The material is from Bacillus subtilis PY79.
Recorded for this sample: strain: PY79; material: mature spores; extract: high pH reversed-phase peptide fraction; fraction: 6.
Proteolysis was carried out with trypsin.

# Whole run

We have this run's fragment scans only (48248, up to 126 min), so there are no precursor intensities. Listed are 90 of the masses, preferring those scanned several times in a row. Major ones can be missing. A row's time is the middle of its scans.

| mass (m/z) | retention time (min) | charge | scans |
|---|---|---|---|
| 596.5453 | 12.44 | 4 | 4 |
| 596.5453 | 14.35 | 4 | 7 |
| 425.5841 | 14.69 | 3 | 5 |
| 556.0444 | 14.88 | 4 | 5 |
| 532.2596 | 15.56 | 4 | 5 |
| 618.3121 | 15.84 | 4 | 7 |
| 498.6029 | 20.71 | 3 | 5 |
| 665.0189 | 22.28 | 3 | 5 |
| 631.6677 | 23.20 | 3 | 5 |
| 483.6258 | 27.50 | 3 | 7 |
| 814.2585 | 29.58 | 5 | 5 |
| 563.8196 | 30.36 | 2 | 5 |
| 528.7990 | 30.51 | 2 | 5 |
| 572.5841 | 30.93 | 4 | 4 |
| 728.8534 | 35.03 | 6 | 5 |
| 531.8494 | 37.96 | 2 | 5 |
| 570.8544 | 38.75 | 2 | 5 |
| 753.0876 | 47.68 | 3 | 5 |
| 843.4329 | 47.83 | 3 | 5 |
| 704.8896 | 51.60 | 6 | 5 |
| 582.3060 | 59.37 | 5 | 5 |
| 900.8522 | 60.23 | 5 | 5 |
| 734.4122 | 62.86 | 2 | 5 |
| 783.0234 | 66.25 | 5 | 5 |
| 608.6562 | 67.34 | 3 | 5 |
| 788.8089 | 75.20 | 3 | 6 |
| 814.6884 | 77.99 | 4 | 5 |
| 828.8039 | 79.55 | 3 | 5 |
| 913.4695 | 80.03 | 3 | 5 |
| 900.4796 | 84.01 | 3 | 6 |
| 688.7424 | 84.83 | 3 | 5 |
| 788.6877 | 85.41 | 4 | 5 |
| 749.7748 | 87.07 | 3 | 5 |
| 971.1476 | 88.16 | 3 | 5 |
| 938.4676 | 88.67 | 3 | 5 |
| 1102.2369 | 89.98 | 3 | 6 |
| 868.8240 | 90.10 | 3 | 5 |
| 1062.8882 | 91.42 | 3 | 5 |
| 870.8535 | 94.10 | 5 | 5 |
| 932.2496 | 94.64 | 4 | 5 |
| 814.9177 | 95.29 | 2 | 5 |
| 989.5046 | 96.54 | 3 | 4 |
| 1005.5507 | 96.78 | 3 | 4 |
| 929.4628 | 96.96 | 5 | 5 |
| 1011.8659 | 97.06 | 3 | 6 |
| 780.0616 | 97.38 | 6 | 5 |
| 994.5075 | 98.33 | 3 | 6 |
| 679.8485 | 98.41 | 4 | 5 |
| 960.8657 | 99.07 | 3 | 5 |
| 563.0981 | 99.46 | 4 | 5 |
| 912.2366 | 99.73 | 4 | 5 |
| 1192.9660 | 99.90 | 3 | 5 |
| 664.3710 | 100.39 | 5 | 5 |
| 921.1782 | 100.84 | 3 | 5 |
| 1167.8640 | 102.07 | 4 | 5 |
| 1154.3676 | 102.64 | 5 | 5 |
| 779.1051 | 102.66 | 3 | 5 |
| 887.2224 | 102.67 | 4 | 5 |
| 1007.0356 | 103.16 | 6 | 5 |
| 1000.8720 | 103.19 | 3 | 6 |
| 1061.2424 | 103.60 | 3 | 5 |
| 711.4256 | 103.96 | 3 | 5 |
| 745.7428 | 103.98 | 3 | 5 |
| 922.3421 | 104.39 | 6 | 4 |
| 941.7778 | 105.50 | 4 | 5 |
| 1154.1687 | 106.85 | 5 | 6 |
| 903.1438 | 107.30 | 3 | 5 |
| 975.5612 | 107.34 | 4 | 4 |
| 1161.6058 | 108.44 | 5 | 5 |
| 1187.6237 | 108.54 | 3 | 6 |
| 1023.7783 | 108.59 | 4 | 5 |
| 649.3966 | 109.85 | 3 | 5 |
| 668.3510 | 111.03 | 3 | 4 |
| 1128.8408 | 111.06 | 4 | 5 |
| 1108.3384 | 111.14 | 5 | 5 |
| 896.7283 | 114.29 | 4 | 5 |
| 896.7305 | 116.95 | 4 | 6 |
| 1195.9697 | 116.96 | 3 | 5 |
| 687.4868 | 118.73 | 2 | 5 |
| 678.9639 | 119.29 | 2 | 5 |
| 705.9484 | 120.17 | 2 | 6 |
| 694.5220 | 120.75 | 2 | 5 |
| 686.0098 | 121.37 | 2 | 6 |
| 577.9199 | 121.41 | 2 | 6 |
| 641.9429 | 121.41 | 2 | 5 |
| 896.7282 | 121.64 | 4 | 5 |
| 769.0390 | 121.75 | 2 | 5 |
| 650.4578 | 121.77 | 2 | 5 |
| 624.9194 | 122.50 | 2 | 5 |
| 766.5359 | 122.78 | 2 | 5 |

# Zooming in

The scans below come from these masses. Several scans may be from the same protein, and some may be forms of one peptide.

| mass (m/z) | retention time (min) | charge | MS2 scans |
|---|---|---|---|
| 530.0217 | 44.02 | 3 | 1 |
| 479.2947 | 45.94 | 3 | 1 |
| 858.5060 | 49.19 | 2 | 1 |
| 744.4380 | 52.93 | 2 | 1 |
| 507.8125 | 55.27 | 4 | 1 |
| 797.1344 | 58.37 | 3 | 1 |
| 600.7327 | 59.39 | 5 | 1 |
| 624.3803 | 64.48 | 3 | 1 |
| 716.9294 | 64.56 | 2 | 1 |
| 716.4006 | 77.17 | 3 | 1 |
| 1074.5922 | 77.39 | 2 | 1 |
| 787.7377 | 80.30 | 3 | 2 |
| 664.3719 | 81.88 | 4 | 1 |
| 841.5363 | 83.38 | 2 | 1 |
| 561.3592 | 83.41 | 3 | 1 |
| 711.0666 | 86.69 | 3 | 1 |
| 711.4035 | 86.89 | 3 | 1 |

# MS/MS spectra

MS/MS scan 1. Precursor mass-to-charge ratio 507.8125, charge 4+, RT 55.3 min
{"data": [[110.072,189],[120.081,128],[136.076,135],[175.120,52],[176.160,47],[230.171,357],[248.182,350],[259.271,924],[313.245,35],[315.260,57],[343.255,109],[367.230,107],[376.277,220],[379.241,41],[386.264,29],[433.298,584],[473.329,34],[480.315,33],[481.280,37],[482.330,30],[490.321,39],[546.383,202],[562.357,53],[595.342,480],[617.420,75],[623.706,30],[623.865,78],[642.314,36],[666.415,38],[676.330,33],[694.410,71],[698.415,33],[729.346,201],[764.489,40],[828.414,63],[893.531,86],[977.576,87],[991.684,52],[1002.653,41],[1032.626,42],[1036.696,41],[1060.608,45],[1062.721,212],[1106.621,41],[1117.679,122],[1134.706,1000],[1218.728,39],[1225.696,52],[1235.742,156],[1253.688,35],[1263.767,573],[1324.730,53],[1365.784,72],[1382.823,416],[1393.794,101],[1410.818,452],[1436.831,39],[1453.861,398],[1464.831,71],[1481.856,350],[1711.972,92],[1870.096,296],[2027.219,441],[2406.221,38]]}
Identified fragments:
376.277	y1 +K(tmt)
433.298	y2 +G
546.383	y3 +I
617.420	y4 +A
764.489	y5 +F
893.531	y6 +E
1134.706	b5
1410.818	b7 +EF
1481.856	b8 +A
482.330	b2-NH3
1002.653	b4-NH3
1117.679	b5-NH3
623.865	b6-NH3++
1393.794	b7-NH3
1464.831	b8-NH3
1382.823	a7
1453.861	a8
2027.219	precursor
120.081	F immonium
136.076	Y immonium
230.171	cleaved tag
Plausible peptides: {"(tmt)-RLYK(tmt)DEFAIGK(tmt) via the M+1 peak": "secure, 98%"}
Source protein: Transcription antiterminator LicT (licT, P39805)

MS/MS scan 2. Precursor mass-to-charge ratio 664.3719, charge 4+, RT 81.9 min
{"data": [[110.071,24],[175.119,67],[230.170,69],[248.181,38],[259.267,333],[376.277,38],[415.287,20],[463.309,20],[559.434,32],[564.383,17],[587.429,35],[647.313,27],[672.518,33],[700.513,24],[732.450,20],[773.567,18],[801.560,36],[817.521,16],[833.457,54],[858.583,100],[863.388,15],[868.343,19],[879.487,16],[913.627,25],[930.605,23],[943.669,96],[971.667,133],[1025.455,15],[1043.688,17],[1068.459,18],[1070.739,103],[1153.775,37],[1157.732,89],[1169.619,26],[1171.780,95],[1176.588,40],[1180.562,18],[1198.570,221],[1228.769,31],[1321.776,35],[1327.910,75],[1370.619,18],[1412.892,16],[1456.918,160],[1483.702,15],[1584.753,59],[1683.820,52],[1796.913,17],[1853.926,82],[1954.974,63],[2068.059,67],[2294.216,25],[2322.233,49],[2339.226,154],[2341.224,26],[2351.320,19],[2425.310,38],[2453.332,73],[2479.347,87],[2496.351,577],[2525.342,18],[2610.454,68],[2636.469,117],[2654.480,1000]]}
Identified fragments: -
Plausible peptides: no reliable match

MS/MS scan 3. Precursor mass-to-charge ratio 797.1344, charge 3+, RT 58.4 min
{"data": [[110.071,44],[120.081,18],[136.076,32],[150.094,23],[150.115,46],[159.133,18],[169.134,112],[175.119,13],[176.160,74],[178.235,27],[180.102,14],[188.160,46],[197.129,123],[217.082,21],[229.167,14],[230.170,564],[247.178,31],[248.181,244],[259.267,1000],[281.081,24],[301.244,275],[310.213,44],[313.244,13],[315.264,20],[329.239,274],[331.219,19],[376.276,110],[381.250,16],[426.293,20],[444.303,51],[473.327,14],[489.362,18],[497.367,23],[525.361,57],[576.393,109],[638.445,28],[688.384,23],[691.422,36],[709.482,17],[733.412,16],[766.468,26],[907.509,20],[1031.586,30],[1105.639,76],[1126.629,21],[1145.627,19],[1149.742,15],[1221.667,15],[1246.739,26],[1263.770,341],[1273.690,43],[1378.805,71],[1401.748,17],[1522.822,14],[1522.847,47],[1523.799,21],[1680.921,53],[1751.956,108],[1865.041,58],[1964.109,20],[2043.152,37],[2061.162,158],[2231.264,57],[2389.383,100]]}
Identified fragments:
376.276	y1 +K(tmt)
489.362	y2 +I
576.393	y3 +S
691.422	y4 +D
1263.770	y7 +NTK(tmt)
1378.805	y8 +N(deam)
733.412	y9++ +S
1522.847	y10 +G
1680.921	y12 +GT
1751.956	y13 +A
1865.041	y14 +I
1964.109	y15 +V
2061.162	y16 +P
329.239	b1 +(tmt)-V
426.293	b2 +P
525.361	b3 +V
638.445	b4 +I
709.482	b5 +A
1126.629	b10
907.509	b14++
1246.739	y7-NH3
2043.152	y16-H2O
301.244	a1
497.367	a3
2389.383	precursor
310.213	int(PVI)
381.250	int(PVIA)
688.384	int(N(deam)NTK(tmt))
230.170	cleaved tag
Plausible peptides: {"(tmt)-VPVIAGTGSN(deam)NTK(tmt)DSIK(tmt)": "secure, 98%"}
Source protein: 4-hydroxy-tetrahydrodipicolinate synthase (dapA, Q04796)

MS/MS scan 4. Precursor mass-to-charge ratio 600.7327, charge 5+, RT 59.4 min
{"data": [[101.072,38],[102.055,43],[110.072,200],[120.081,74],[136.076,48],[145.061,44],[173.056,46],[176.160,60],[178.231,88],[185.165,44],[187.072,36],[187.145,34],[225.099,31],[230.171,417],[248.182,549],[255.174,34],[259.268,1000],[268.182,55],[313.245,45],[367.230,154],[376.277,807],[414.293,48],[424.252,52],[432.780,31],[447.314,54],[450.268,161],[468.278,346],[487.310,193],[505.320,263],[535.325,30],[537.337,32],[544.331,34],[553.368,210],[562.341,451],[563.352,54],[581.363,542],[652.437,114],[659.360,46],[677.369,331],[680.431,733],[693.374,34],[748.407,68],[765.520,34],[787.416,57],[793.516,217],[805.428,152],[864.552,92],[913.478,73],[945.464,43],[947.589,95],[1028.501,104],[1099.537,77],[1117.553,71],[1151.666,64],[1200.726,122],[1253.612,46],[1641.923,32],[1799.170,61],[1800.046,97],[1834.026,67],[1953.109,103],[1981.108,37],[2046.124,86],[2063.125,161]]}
Identified fragments: -
Plausible peptides: unknown

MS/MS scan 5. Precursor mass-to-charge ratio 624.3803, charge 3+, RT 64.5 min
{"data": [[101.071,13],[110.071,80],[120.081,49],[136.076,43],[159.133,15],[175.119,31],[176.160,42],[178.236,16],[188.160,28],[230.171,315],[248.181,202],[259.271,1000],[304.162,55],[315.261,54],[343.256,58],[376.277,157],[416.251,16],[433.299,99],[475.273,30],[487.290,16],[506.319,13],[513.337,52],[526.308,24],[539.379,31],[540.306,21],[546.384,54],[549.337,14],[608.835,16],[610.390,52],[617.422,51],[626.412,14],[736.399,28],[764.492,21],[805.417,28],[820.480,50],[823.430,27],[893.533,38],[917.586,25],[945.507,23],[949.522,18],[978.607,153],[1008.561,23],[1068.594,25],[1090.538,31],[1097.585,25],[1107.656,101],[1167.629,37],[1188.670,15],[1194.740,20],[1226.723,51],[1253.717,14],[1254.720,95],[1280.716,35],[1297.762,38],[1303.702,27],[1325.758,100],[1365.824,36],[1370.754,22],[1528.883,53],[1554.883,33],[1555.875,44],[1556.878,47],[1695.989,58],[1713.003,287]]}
Identified fragments:
376.277	y1 +K(tmt)
433.299	y2 +G
546.384	y3 +I
617.422	y4 +A
764.492	y5 +F
893.533	y6 +E
1008.561	y7 +D
1365.824	y8 +K(tmt)
1528.883	y9 +Y
343.256	b1 +(tmt)-L
506.319	b2 +Y
978.607	b4 +K(tmt)D
1107.656	b5 +E
1254.720	b6 +F
1325.758	b7 +A
315.261	a1
1226.723	a6
1297.762	a7
120.081	F immonium
136.076	Y immonium
230.171	cleaved tag
Plausible peptides: {"(tmt)-LYK(tmt)DEFAIGK(tmt)": "secure, 99%"}
Source protein: Transcription antiterminator LicT (licT, P39805)

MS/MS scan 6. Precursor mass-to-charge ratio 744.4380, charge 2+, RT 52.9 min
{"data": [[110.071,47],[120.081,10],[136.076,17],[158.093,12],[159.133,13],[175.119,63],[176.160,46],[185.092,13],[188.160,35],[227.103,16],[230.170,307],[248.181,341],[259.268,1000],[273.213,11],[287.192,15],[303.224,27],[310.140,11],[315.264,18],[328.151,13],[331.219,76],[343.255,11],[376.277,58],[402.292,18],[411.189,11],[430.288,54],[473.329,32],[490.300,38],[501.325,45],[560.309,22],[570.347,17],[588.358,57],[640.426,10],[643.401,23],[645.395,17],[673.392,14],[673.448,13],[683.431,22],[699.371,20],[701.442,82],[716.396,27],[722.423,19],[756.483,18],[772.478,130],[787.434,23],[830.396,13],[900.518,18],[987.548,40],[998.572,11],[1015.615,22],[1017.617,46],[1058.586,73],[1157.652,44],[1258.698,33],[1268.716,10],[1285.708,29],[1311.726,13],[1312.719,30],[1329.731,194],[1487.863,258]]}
Identified fragments:
175.119	y1 +R
490.300	y4 +TTI
716.396	y6 +PE
787.434	y7 +A
900.518	y8 +L
987.548	y9 +S
1058.586	y10 +A
1157.652	y11 +V
331.219	b1 +(tmt)-T
430.288	b2 +V
501.325	b3 +A
588.358	b4 +S
701.442	b5 +L
772.478	b6 +A
998.572	b8 +PE
158.093	y1-NH3
699.371	y6-NH3
570.347	b4-H2O
683.431	b5-H2O
303.224	a1
402.292	a2
473.329	a3
673.448	a5
1487.863	precursor
310.140	int(PET-H2O)
328.151	int(PET)
230.170	cleaved tag
Plausible peptides: {"(tmt)-TVASLAPETTIR": "secure, 99%"}
Source protein: 4-hydroxy-tetrahydrodipicolinate synthase (dapA, Q04796)

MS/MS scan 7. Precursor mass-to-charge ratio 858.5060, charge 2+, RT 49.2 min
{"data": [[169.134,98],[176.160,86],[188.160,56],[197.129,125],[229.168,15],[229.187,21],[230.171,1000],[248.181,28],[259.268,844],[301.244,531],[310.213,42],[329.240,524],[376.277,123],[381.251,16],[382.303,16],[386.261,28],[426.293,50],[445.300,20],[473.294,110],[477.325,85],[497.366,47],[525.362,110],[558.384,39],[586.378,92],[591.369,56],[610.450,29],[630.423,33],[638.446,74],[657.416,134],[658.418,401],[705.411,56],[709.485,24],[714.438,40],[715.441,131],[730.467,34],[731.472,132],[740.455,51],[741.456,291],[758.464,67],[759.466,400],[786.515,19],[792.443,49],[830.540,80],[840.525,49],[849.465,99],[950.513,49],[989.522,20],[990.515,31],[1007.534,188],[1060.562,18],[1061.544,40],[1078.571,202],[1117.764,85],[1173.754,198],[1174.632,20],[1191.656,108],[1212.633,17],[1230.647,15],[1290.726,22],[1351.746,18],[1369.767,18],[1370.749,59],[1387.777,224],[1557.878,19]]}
Against scan 3, the neutral mass is about 673.38 Da lighter. The peaks in common include that scan's b1, b2, b3, b4, b5 and y1. Moved by the same mass: scan 3's y8 to 705.411 (y4 here), y10 to 849.465 (y6 here), y12 to 1007.534 (y8 here), y13 to 1078.571 (y9 here), y14 to 1191.656 (y10 here).
Identified fragments:
376.277	y1 +K(tmt)
477.325	y2 +T
591.369	y3 +N
705.411	y4 +N
792.443	y5 +S
849.465	y6 +G
950.513	y7 +T
1007.534	y8 +G
1078.571	y9 +A
1191.656	y10 +I
1290.726	y11 +V
1387.777	y12 +P
329.240	b1 +(tmt)-V
426.293	b2 +P
525.362	b3 +V
638.446	b4 +I
709.485	b5 +A
989.522	y8-H2O
990.515	y8-NH3
1060.562	y9-H2O
1061.544	y9-NH3
1174.632	y10-NH3
1369.767	y12-H2O
1370.749	y12-NH3
301.244	a1
497.366	a3
610.450	a4
310.213	int(PVI)
381.251	int(PVIA)
230.171	cleaved tag
Plausible peptides: {"(tmt)-VPVIAGTGSNNTK(tmt)": "secure, 99%"}
Source protein: 4-hydroxy-tetrahydrodipicolinate synthase (dapA, Q04796)

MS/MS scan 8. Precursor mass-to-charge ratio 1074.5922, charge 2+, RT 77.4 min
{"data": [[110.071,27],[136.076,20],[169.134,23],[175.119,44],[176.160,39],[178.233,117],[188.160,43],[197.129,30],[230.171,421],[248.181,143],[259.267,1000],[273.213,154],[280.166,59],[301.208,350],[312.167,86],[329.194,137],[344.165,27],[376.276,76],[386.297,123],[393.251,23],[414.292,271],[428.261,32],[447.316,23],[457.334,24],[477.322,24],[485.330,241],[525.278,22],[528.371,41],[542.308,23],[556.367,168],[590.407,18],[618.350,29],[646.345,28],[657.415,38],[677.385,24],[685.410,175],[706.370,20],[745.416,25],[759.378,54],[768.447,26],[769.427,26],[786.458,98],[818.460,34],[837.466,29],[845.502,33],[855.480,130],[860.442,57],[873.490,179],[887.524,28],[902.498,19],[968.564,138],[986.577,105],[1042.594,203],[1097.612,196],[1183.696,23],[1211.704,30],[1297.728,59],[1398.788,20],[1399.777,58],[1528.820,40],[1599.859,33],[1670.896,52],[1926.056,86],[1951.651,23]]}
Identified fragments:
175.119	y1 +R
329.194	y3 +PG
428.261	y4 +V
542.308	y5 +N
818.460	y7 +LY
301.208	b1 +(tmt)-A
414.292	b2 +I
485.330	b3 +A
556.367	b4 +A
685.410	b5 +E
786.458	b6 +T
873.490	b7 +S
986.577	b8 +L
312.167	y3-NH3
525.278	y5-NH3
1097.612	y10-CH4SO
1297.728	y12-CH4SO
768.447	b6-H2O
855.480	b7-H2O
968.564	b8-H2O
273.213	a1
386.297	a2
457.334	a3
528.371	a4
657.415	a5
169.134	int(PV-CO)
197.129	int(PV)
344.165	int(PVM(ox))
136.076	Y immonium
230.171	cleaved tag
Plausible peptides: {"(tmt)-AIAAETSLPVM(ox)LYNVPGR via the M+1 peak": "secure, 98%"}
Source protein: 4-hydroxy-tetrahydrodipicolinate synthase (dapA, Q04796)

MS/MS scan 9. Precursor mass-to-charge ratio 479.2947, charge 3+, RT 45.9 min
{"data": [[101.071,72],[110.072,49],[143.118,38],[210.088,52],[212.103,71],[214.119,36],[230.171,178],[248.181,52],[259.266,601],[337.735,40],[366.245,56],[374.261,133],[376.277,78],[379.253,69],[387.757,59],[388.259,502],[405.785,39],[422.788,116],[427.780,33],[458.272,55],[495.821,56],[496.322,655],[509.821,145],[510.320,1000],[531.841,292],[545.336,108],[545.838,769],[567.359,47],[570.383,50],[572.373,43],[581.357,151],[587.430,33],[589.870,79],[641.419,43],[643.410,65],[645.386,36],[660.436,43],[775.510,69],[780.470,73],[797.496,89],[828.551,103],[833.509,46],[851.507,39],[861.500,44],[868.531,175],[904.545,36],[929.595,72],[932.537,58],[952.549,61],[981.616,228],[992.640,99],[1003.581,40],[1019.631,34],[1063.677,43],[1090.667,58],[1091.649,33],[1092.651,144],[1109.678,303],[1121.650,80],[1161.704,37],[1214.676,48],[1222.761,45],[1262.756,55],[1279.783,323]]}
Identified fragments: -
Plausible peptides: none found

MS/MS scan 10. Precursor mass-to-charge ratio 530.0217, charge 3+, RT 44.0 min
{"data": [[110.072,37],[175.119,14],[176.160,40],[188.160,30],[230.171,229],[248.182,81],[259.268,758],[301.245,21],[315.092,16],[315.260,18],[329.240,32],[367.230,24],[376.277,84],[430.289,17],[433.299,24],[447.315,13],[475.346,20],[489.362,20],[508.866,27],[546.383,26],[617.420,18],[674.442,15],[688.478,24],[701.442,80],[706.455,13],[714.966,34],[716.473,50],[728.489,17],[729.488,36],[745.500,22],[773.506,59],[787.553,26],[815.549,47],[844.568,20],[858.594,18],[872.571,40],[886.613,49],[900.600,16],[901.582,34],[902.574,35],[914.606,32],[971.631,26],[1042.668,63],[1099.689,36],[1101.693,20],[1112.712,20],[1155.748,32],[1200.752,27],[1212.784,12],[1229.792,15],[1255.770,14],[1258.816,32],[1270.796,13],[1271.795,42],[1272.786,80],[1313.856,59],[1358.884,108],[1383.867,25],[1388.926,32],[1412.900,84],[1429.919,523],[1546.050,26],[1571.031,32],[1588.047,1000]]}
Identified fragments:
376.277	y1 +K(tmt)
433.299	y2 +G
546.383	y3 +L
1212.784	b7
1588.047	precursor
230.171	cleaved tag
Plausible peptides: {"(tmt)-K(tmt)GRELLGK(tmt)": "uncertain, 50%", "(tmt)-VTVK(tmt)PEVK(tmt) via the M+1 peak": "outside chance, 25%"}
Source protein: Uncharacterized protein (P5658_05375, A0AC61YYG2), if the peptide is right

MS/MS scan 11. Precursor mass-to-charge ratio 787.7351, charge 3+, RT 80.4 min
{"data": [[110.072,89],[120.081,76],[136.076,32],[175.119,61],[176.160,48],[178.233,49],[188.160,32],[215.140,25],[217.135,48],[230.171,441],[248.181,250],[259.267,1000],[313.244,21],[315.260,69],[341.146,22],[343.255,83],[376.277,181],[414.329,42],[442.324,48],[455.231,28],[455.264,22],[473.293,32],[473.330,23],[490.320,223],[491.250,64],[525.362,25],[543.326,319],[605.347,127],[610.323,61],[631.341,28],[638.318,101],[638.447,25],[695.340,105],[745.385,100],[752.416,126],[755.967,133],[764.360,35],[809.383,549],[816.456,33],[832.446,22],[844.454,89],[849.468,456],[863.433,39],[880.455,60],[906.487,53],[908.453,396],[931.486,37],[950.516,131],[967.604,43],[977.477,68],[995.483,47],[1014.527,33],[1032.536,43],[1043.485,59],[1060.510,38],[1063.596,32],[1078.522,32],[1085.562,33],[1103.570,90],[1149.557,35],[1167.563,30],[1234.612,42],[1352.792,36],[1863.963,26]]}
Identified fragments:
376.277	y1 +K(tmt)
490.320	y2 +N
605.347	y3 +D
752.416	y4 +F
849.468	y5 +P
950.516	y6 +T
1063.596	y7 +I
491.250	b2 +(tmt)-M(ox)N
638.318	b3 +F
695.340	b4 +G
809.383	b5 +N
908.453	b6 +V
995.483	b7 +S
1167.563	b9 +TA
473.293	y2-NH3
832.446	y5-NH3
631.341	b4-CH4SO
745.385	b5-CH4SO
844.454	b6-CH4SO
931.486	b7-CH4SO
977.477	b7-H2O
1032.536	b8-CH4SO
1078.522	b8-H2O
1103.570	b9-CH4SO
1149.557	b9-H2O
1234.612	b10-CH4SO
610.323	a3
880.455	a6
215.140	int(IT)
120.081	F immonium
230.171	cleaved tag
Plausible peptides: {"(tmt)-M(ox)NFGNVSTAMITPFDNK(tmt)": "secure, 99%"}
Source protein: 4-hydroxy-tetrahydrodipicolinate synthase (dapA, Q04796)

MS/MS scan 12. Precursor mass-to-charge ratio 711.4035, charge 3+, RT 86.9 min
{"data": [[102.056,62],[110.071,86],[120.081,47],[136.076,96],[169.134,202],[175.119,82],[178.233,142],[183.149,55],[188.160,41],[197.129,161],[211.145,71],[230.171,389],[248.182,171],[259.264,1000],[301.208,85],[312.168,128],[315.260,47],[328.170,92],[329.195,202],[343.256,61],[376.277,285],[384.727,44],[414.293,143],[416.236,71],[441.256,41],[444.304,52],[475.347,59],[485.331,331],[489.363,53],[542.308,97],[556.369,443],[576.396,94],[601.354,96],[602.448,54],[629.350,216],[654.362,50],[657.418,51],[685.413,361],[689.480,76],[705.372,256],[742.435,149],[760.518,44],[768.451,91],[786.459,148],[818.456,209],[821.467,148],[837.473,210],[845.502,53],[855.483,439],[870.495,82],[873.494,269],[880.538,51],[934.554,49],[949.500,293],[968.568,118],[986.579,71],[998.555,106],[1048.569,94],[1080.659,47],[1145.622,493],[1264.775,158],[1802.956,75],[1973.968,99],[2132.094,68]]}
Identified fragments:
175.119	y1 +R
329.195	y3 +PG
542.308	y5 +NV
705.372	y6 +Y
818.456	y7 +L
949.500	y8 +M
1048.569	y9 +V
1145.622	y10 +P
301.208	b1 +(tmt)-A
414.293	b2 +I
485.331	b3 +A
556.369	b4 +A
685.413	b5 +E
786.459	b6 +T
873.494	b7 +S
986.579	b8 +L
312.168	y3-NH3
768.451	b6-H2O
855.483	b7-H2O
968.568	b8-H2O
657.418	a5
845.502	a7
169.134	int(PV-CO)
183.149	int(LP-CO)
197.129	int(PV)
211.145	int(LP)
328.170	int(PVM)
441.256	int(LPVM)
102.056	E immonium
136.076	Y immonium
230.171	cleaved tag
Plausible peptides: {"(tmt)-AIAAETSLPVMLYNVPGR via the M+1 peak": "secure, 99%"}
Source protein: 4-hydroxy-tetrahydrodipicolinate synthase (dapA, Q04796)

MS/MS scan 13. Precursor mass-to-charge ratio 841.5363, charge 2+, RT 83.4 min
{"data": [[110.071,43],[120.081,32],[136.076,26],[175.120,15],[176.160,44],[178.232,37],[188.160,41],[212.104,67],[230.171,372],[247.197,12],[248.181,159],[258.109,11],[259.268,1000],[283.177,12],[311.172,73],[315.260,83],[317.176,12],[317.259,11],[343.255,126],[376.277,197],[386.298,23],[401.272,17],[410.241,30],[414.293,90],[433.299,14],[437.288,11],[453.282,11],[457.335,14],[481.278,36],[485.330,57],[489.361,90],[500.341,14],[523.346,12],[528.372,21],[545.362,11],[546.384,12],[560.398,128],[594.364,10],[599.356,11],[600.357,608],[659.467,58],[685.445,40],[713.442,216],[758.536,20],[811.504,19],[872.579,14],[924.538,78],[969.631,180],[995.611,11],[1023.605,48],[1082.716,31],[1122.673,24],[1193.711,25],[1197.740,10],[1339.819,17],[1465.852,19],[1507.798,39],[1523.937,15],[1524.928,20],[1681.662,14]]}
Identified fragments:
376.277	y1 +K(tmt)
489.361	y2 +I
560.398	y3 +A
659.467	y4 +V
758.536	y5 +V
872.579	y6 +N
969.631	y7 +P
1082.716	y8 +I
1197.740	y9 +D
1339.819	y11 +AA
343.255	b1 +(tmt)-L
414.293	b2 +A
485.330	b3 +A
600.357	b4 +D
713.442	b5 +I
924.538	b7 +PN
1023.605	b8 +V
1122.673	b9 +V
1193.711	b10 +A
315.260	a1
386.298	a2
457.335	a3
685.445	a5
995.611	a8
212.104	int(PN)
258.109	int(AAD)
311.172	int(PNV)
410.241	int(PNVV)
481.278	int(PNVVA)
594.364	int(PNVVAI)
230.171	cleaved tag
Plausible peptides: {"(tmt)-LAADIPNVVAIK(tmt)": "secure, 99%"}
Source protein: 4-hydroxy-tetrahydrodipicolinate synthase (dapA, Q04796)

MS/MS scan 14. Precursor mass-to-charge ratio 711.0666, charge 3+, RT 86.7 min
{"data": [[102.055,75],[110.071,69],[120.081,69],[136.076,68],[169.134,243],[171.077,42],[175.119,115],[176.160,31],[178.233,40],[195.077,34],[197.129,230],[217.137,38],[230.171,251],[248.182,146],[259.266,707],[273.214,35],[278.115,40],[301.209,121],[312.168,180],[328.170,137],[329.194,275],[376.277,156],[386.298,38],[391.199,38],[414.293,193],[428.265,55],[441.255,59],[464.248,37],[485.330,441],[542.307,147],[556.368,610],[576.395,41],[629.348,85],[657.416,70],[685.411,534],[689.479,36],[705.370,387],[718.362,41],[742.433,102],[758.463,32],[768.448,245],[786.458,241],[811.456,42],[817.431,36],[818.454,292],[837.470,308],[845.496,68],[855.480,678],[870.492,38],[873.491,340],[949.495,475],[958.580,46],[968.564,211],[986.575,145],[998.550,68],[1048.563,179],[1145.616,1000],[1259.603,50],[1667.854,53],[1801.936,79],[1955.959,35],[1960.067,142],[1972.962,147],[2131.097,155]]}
Identified fragments:
175.119	y1 +R
329.194	y3 +PG
428.265	y4 +V
542.307	y5 +N
705.370	y6 +Y
818.454	y7 +L
949.495	y8 +M
1048.563	y9 +V
1145.616	y10 +P
301.209	b1 +(tmt)-A
414.293	b2 +I
485.330	b3 +A
556.368	b4 +A
685.411	b5 +E
786.458	b6 +T
873.491	b7 +S
986.575	b8 +L
312.168	y3-NH3
768.448	b6-H2O
855.480	b7-H2O
968.564	b8-H2O
273.214	a1
386.298	a2
657.416	a5
758.463	a6
845.496	a7
958.580	a8
169.134	int(PV-CO)
197.129	int(PV)
278.115	int(YN)
328.170	int(PVM)
391.199	int(LYN)
441.255	int(LPVM)
718.362	int(PVMLYN)
102.055	E immonium
136.076	Y immonium
230.171	cleaved tag
Plausible peptides: {"(tmt)-AIAAETSLPVMLYNVPGR": "secure, 99%"}
Source protein: 4-hydroxy-tetrahydrodipicolinate synthase (dapA, Q04796)

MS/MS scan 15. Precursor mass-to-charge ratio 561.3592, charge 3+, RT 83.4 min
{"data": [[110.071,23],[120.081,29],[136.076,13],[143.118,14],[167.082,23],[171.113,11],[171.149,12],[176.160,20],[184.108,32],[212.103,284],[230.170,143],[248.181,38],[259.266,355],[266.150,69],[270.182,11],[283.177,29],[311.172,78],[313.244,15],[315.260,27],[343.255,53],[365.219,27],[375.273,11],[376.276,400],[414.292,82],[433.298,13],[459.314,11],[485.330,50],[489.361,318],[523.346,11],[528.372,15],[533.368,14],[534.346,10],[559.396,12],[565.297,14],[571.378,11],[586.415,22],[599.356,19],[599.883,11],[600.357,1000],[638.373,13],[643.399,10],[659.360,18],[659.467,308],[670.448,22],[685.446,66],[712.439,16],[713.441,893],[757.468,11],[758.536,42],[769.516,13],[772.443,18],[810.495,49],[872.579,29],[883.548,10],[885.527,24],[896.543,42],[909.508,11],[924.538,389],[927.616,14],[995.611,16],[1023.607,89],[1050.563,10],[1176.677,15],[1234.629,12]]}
The same neutral mass as scan 13, at another charge and at about the same time. Recurring here: that scan's b5, b7, b8, y1, y2, y4, y5 and y6.
Identified fragments:
376.276	y1 +K(tmt)
489.361	y2 +I
659.467	y4 +VA
758.536	y5 +V
872.579	y6 +N
343.255	b1 +(tmt)-L
414.292	b2 +A
485.330	b3 +A
600.357	b4 +D
713.441	b5 +I
810.495	b6 +P
924.538	b7 +N
1023.607	b8 +V
1176.677	b10-NH3
315.260	a1
685.446	a5
896.543	a7
995.611	a8
143.118	int(VA-CO)
171.113	int(VA)
184.108	int(PN-CO)
212.103	int(PN)
270.182	int(VVA)
311.172	int(PNV)
230.170	cleaved tag
Plausible peptides: {"(tmt)-LAADIPNVVAIK(tmt)": "secure, 99%"}
Source protein: 4-hydroxy-tetrahydrodipicolinate synthase (dapA, Q04796)

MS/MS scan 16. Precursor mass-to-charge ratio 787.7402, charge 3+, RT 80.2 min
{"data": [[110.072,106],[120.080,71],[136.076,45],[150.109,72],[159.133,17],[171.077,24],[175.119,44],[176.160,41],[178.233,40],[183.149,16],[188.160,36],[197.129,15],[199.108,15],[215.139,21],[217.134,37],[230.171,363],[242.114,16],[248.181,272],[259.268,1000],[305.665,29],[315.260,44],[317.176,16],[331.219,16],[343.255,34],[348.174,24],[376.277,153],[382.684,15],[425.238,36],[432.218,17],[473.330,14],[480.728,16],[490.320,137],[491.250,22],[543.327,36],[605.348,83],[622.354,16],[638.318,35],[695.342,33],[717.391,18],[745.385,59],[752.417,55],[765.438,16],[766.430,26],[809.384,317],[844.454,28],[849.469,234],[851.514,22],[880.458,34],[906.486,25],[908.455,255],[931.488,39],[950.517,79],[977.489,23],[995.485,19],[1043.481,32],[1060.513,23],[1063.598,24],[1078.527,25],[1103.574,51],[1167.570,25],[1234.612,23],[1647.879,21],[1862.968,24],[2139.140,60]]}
The same precursor as scan 11 and at about the same time. Recurring here: scan 11's b9, y1, y2, y3, y4, y5, y6 and y7.
Identified fragments:
376.277	y1 +K(tmt)
490.320	y2 +N
605.348	y3 +D
752.417	y4 +F
849.469	y5 +P
425.238	y5++
950.517	y6 +T
1063.598	y7 +I
491.250	b2 +(tmt)-M(ox)N
638.318	b3 +F
695.342	b4 +G
809.384	b5 +N
908.455	b6 +V
995.485	b7 +S
1167.570	b9 +TA
745.385	b5-CH4SO
844.454	b6-CH4SO
931.488	b7-CH4SO
1078.527	b8-H2O
1103.574	b9-CH4SO
1234.612	b10-CH4SO
880.458	a6
120.080	F immonium
230.171	cleaved tag
Plausible peptides: {"(tmt)-M(ox)NFGNVSTAMITPFDNK(tmt)": "secure, 99%"}
Source protein: 4-hydroxy-tetrahydrodipicolinate synthase (dapA, Q04796)

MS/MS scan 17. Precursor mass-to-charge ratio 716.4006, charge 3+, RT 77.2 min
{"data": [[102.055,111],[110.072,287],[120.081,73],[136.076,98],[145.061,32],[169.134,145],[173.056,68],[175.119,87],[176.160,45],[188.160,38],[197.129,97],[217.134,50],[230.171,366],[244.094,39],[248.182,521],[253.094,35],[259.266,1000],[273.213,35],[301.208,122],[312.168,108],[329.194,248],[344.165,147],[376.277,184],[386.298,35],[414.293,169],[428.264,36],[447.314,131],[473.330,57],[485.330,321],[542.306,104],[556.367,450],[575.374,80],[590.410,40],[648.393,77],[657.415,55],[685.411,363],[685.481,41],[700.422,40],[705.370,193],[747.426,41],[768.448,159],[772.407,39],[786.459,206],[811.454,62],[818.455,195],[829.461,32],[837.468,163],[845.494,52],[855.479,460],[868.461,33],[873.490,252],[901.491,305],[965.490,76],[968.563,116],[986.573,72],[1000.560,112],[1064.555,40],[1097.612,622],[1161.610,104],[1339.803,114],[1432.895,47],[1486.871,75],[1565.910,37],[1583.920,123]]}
Against scan 14, the neutral mass is about 16.00 Da heavier. The peaks in common include scan 14's b7, b8, y1, y3, y4, y5, y6 and y7. Moved by the same mass: scan 14's y8 to 965.490, y9 to 1064.555, y10 to 1161.610.
Identified fragments:
175.119	y1 +R
329.194	y3 +PG
428.264	y4 +V
542.306	y5 +N
705.370	y6 +Y
818.455	y7 +L
965.490	y8 +M(ox)
1064.555	y9 +V
1161.610	y10 +P
301.208	b1 +(tmt)-A
414.293	b2 +I
485.330	b3 +A
556.367	b4 +A
685.411	b5 +E
786.459	b6 +T
873.490	b7 +S
986.573	b8 +L
312.168	y3-NH3
901.491	y8-CH4SO
1000.560	y9-CH4SO
1097.612	y10-CH4SO
768.448	b6-H2O
855.479	b7-H2O
968.563	b8-H2O
273.213	a1
386.298	a2
657.415	a5
845.494	a7
169.134	int(PV-CO)
197.129	int(PV)
344.165	int(PVM(ox))
102.055	E immonium
136.076	Y immonium
230.171	cleaved tag
Plausible peptides: {"(tmt)-AIAAETSLPVM(ox)LYNVPGR": "probable, 90%"}
Source protein: 4-hydroxy-tetrahydrodipicolinate synthase (dapA, Q04796)

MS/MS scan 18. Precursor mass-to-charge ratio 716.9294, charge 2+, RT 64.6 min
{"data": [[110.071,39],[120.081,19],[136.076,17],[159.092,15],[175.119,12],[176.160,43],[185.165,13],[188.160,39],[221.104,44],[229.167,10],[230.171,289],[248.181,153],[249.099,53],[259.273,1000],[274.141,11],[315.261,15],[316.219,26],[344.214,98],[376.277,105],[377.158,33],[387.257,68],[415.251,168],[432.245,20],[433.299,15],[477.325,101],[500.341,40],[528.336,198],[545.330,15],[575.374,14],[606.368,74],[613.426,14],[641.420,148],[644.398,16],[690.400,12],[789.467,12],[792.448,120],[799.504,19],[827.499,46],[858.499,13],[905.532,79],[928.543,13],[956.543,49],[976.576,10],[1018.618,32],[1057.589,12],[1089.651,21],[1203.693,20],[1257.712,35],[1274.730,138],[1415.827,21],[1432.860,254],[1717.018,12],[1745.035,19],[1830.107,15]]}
Identified fragments:
376.277	y1 +K(tmt)
477.325	y2 +T
606.368	y3 +E
792.448	y4 +W
905.532	y5 +L
1018.618	y6 +L
1089.651	y7 +A
545.330	y7++
344.214	b1 +(tmt)-N
415.251	b2 +A
528.336	b3 +L
641.420	b4 +L
827.499	b5 +W
956.543	b6 +E
1057.589	b7 +T
316.219	a1
387.257	a2
500.341	a3
613.426	a4
799.504	a5
928.543	a6
1432.860	precursor
159.092	W immonium
230.171	cleaved tag
Plausible peptides: {"(tmt)-NALLWETK(tmt)": "secure, 99%"}
Source protein: Transcription antiterminator LicT (licT, P39805)

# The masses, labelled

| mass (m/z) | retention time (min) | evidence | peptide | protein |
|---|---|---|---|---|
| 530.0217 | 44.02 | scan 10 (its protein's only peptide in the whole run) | (tmt)-K(tmt)GRELLGK(tmt) (only a guess) | Uncharacterized protein (A0AC61YYG2), if the peptide is right (rests on one peptide) |
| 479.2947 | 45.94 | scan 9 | unlabelled | - |
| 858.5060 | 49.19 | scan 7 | (tmt)-VPVIAGTGSNNTK(tmt) | dapA |
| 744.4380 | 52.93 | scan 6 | (tmt)-TVASLAPETTIR | dapA |
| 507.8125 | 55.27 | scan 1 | (tmt)-RLYK(tmt)DEFAIGK(tmt) via the M+1 peak | licT |
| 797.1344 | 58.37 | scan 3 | (tmt)-VPVIAGTGSN(deam)NTK(tmt)DSIK(tmt) | dapA |
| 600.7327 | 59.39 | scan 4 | unlabelled | - |
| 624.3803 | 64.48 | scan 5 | (tmt)-LYK(tmt)DEFAIGK(tmt) | licT |
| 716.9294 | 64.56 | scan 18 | (tmt)-NALLWETK(tmt) | licT |
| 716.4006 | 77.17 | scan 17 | (tmt)-AIAAETSLPVM(ox)LYNVPGR | dapA |
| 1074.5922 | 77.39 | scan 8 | (tmt)-AIAAETSLPVM(ox)LYNVPGR via the M+1 peak | dapA |
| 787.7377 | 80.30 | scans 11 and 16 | (tmt)-M(ox)NFGNVSTAMITPFDNK(tmt) | dapA |
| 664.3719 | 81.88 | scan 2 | unlabelled | - |
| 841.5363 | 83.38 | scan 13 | (tmt)-LAADIPNVVAIK(tmt) | dapA |
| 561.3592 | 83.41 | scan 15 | (tmt)-LAADIPNVVAIK(tmt) | dapA |
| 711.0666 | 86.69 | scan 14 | (tmt)-AIAAETSLPVMLYNVPGR | dapA |
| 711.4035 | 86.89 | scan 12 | (tmt)-AIAAETSLPVMLYNVPGR via the M+1 peak | dapA |

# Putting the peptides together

- Scans 1, 5 and 18: 3 peptides of Transcription antiterminator LicT (licT, P39805). These scans cover residues 116-134 of its 277 residues.
- Scans 3, 6, 7, 8, 11, 12, 13, 14, 15, 16 and 17: 6 peptides of 4-hydroxy-tetrahydrodipicolinate synthase (dapA, Q04796). These scans cover residues 1-17, 72-88 and 122-163 of its 290 residues.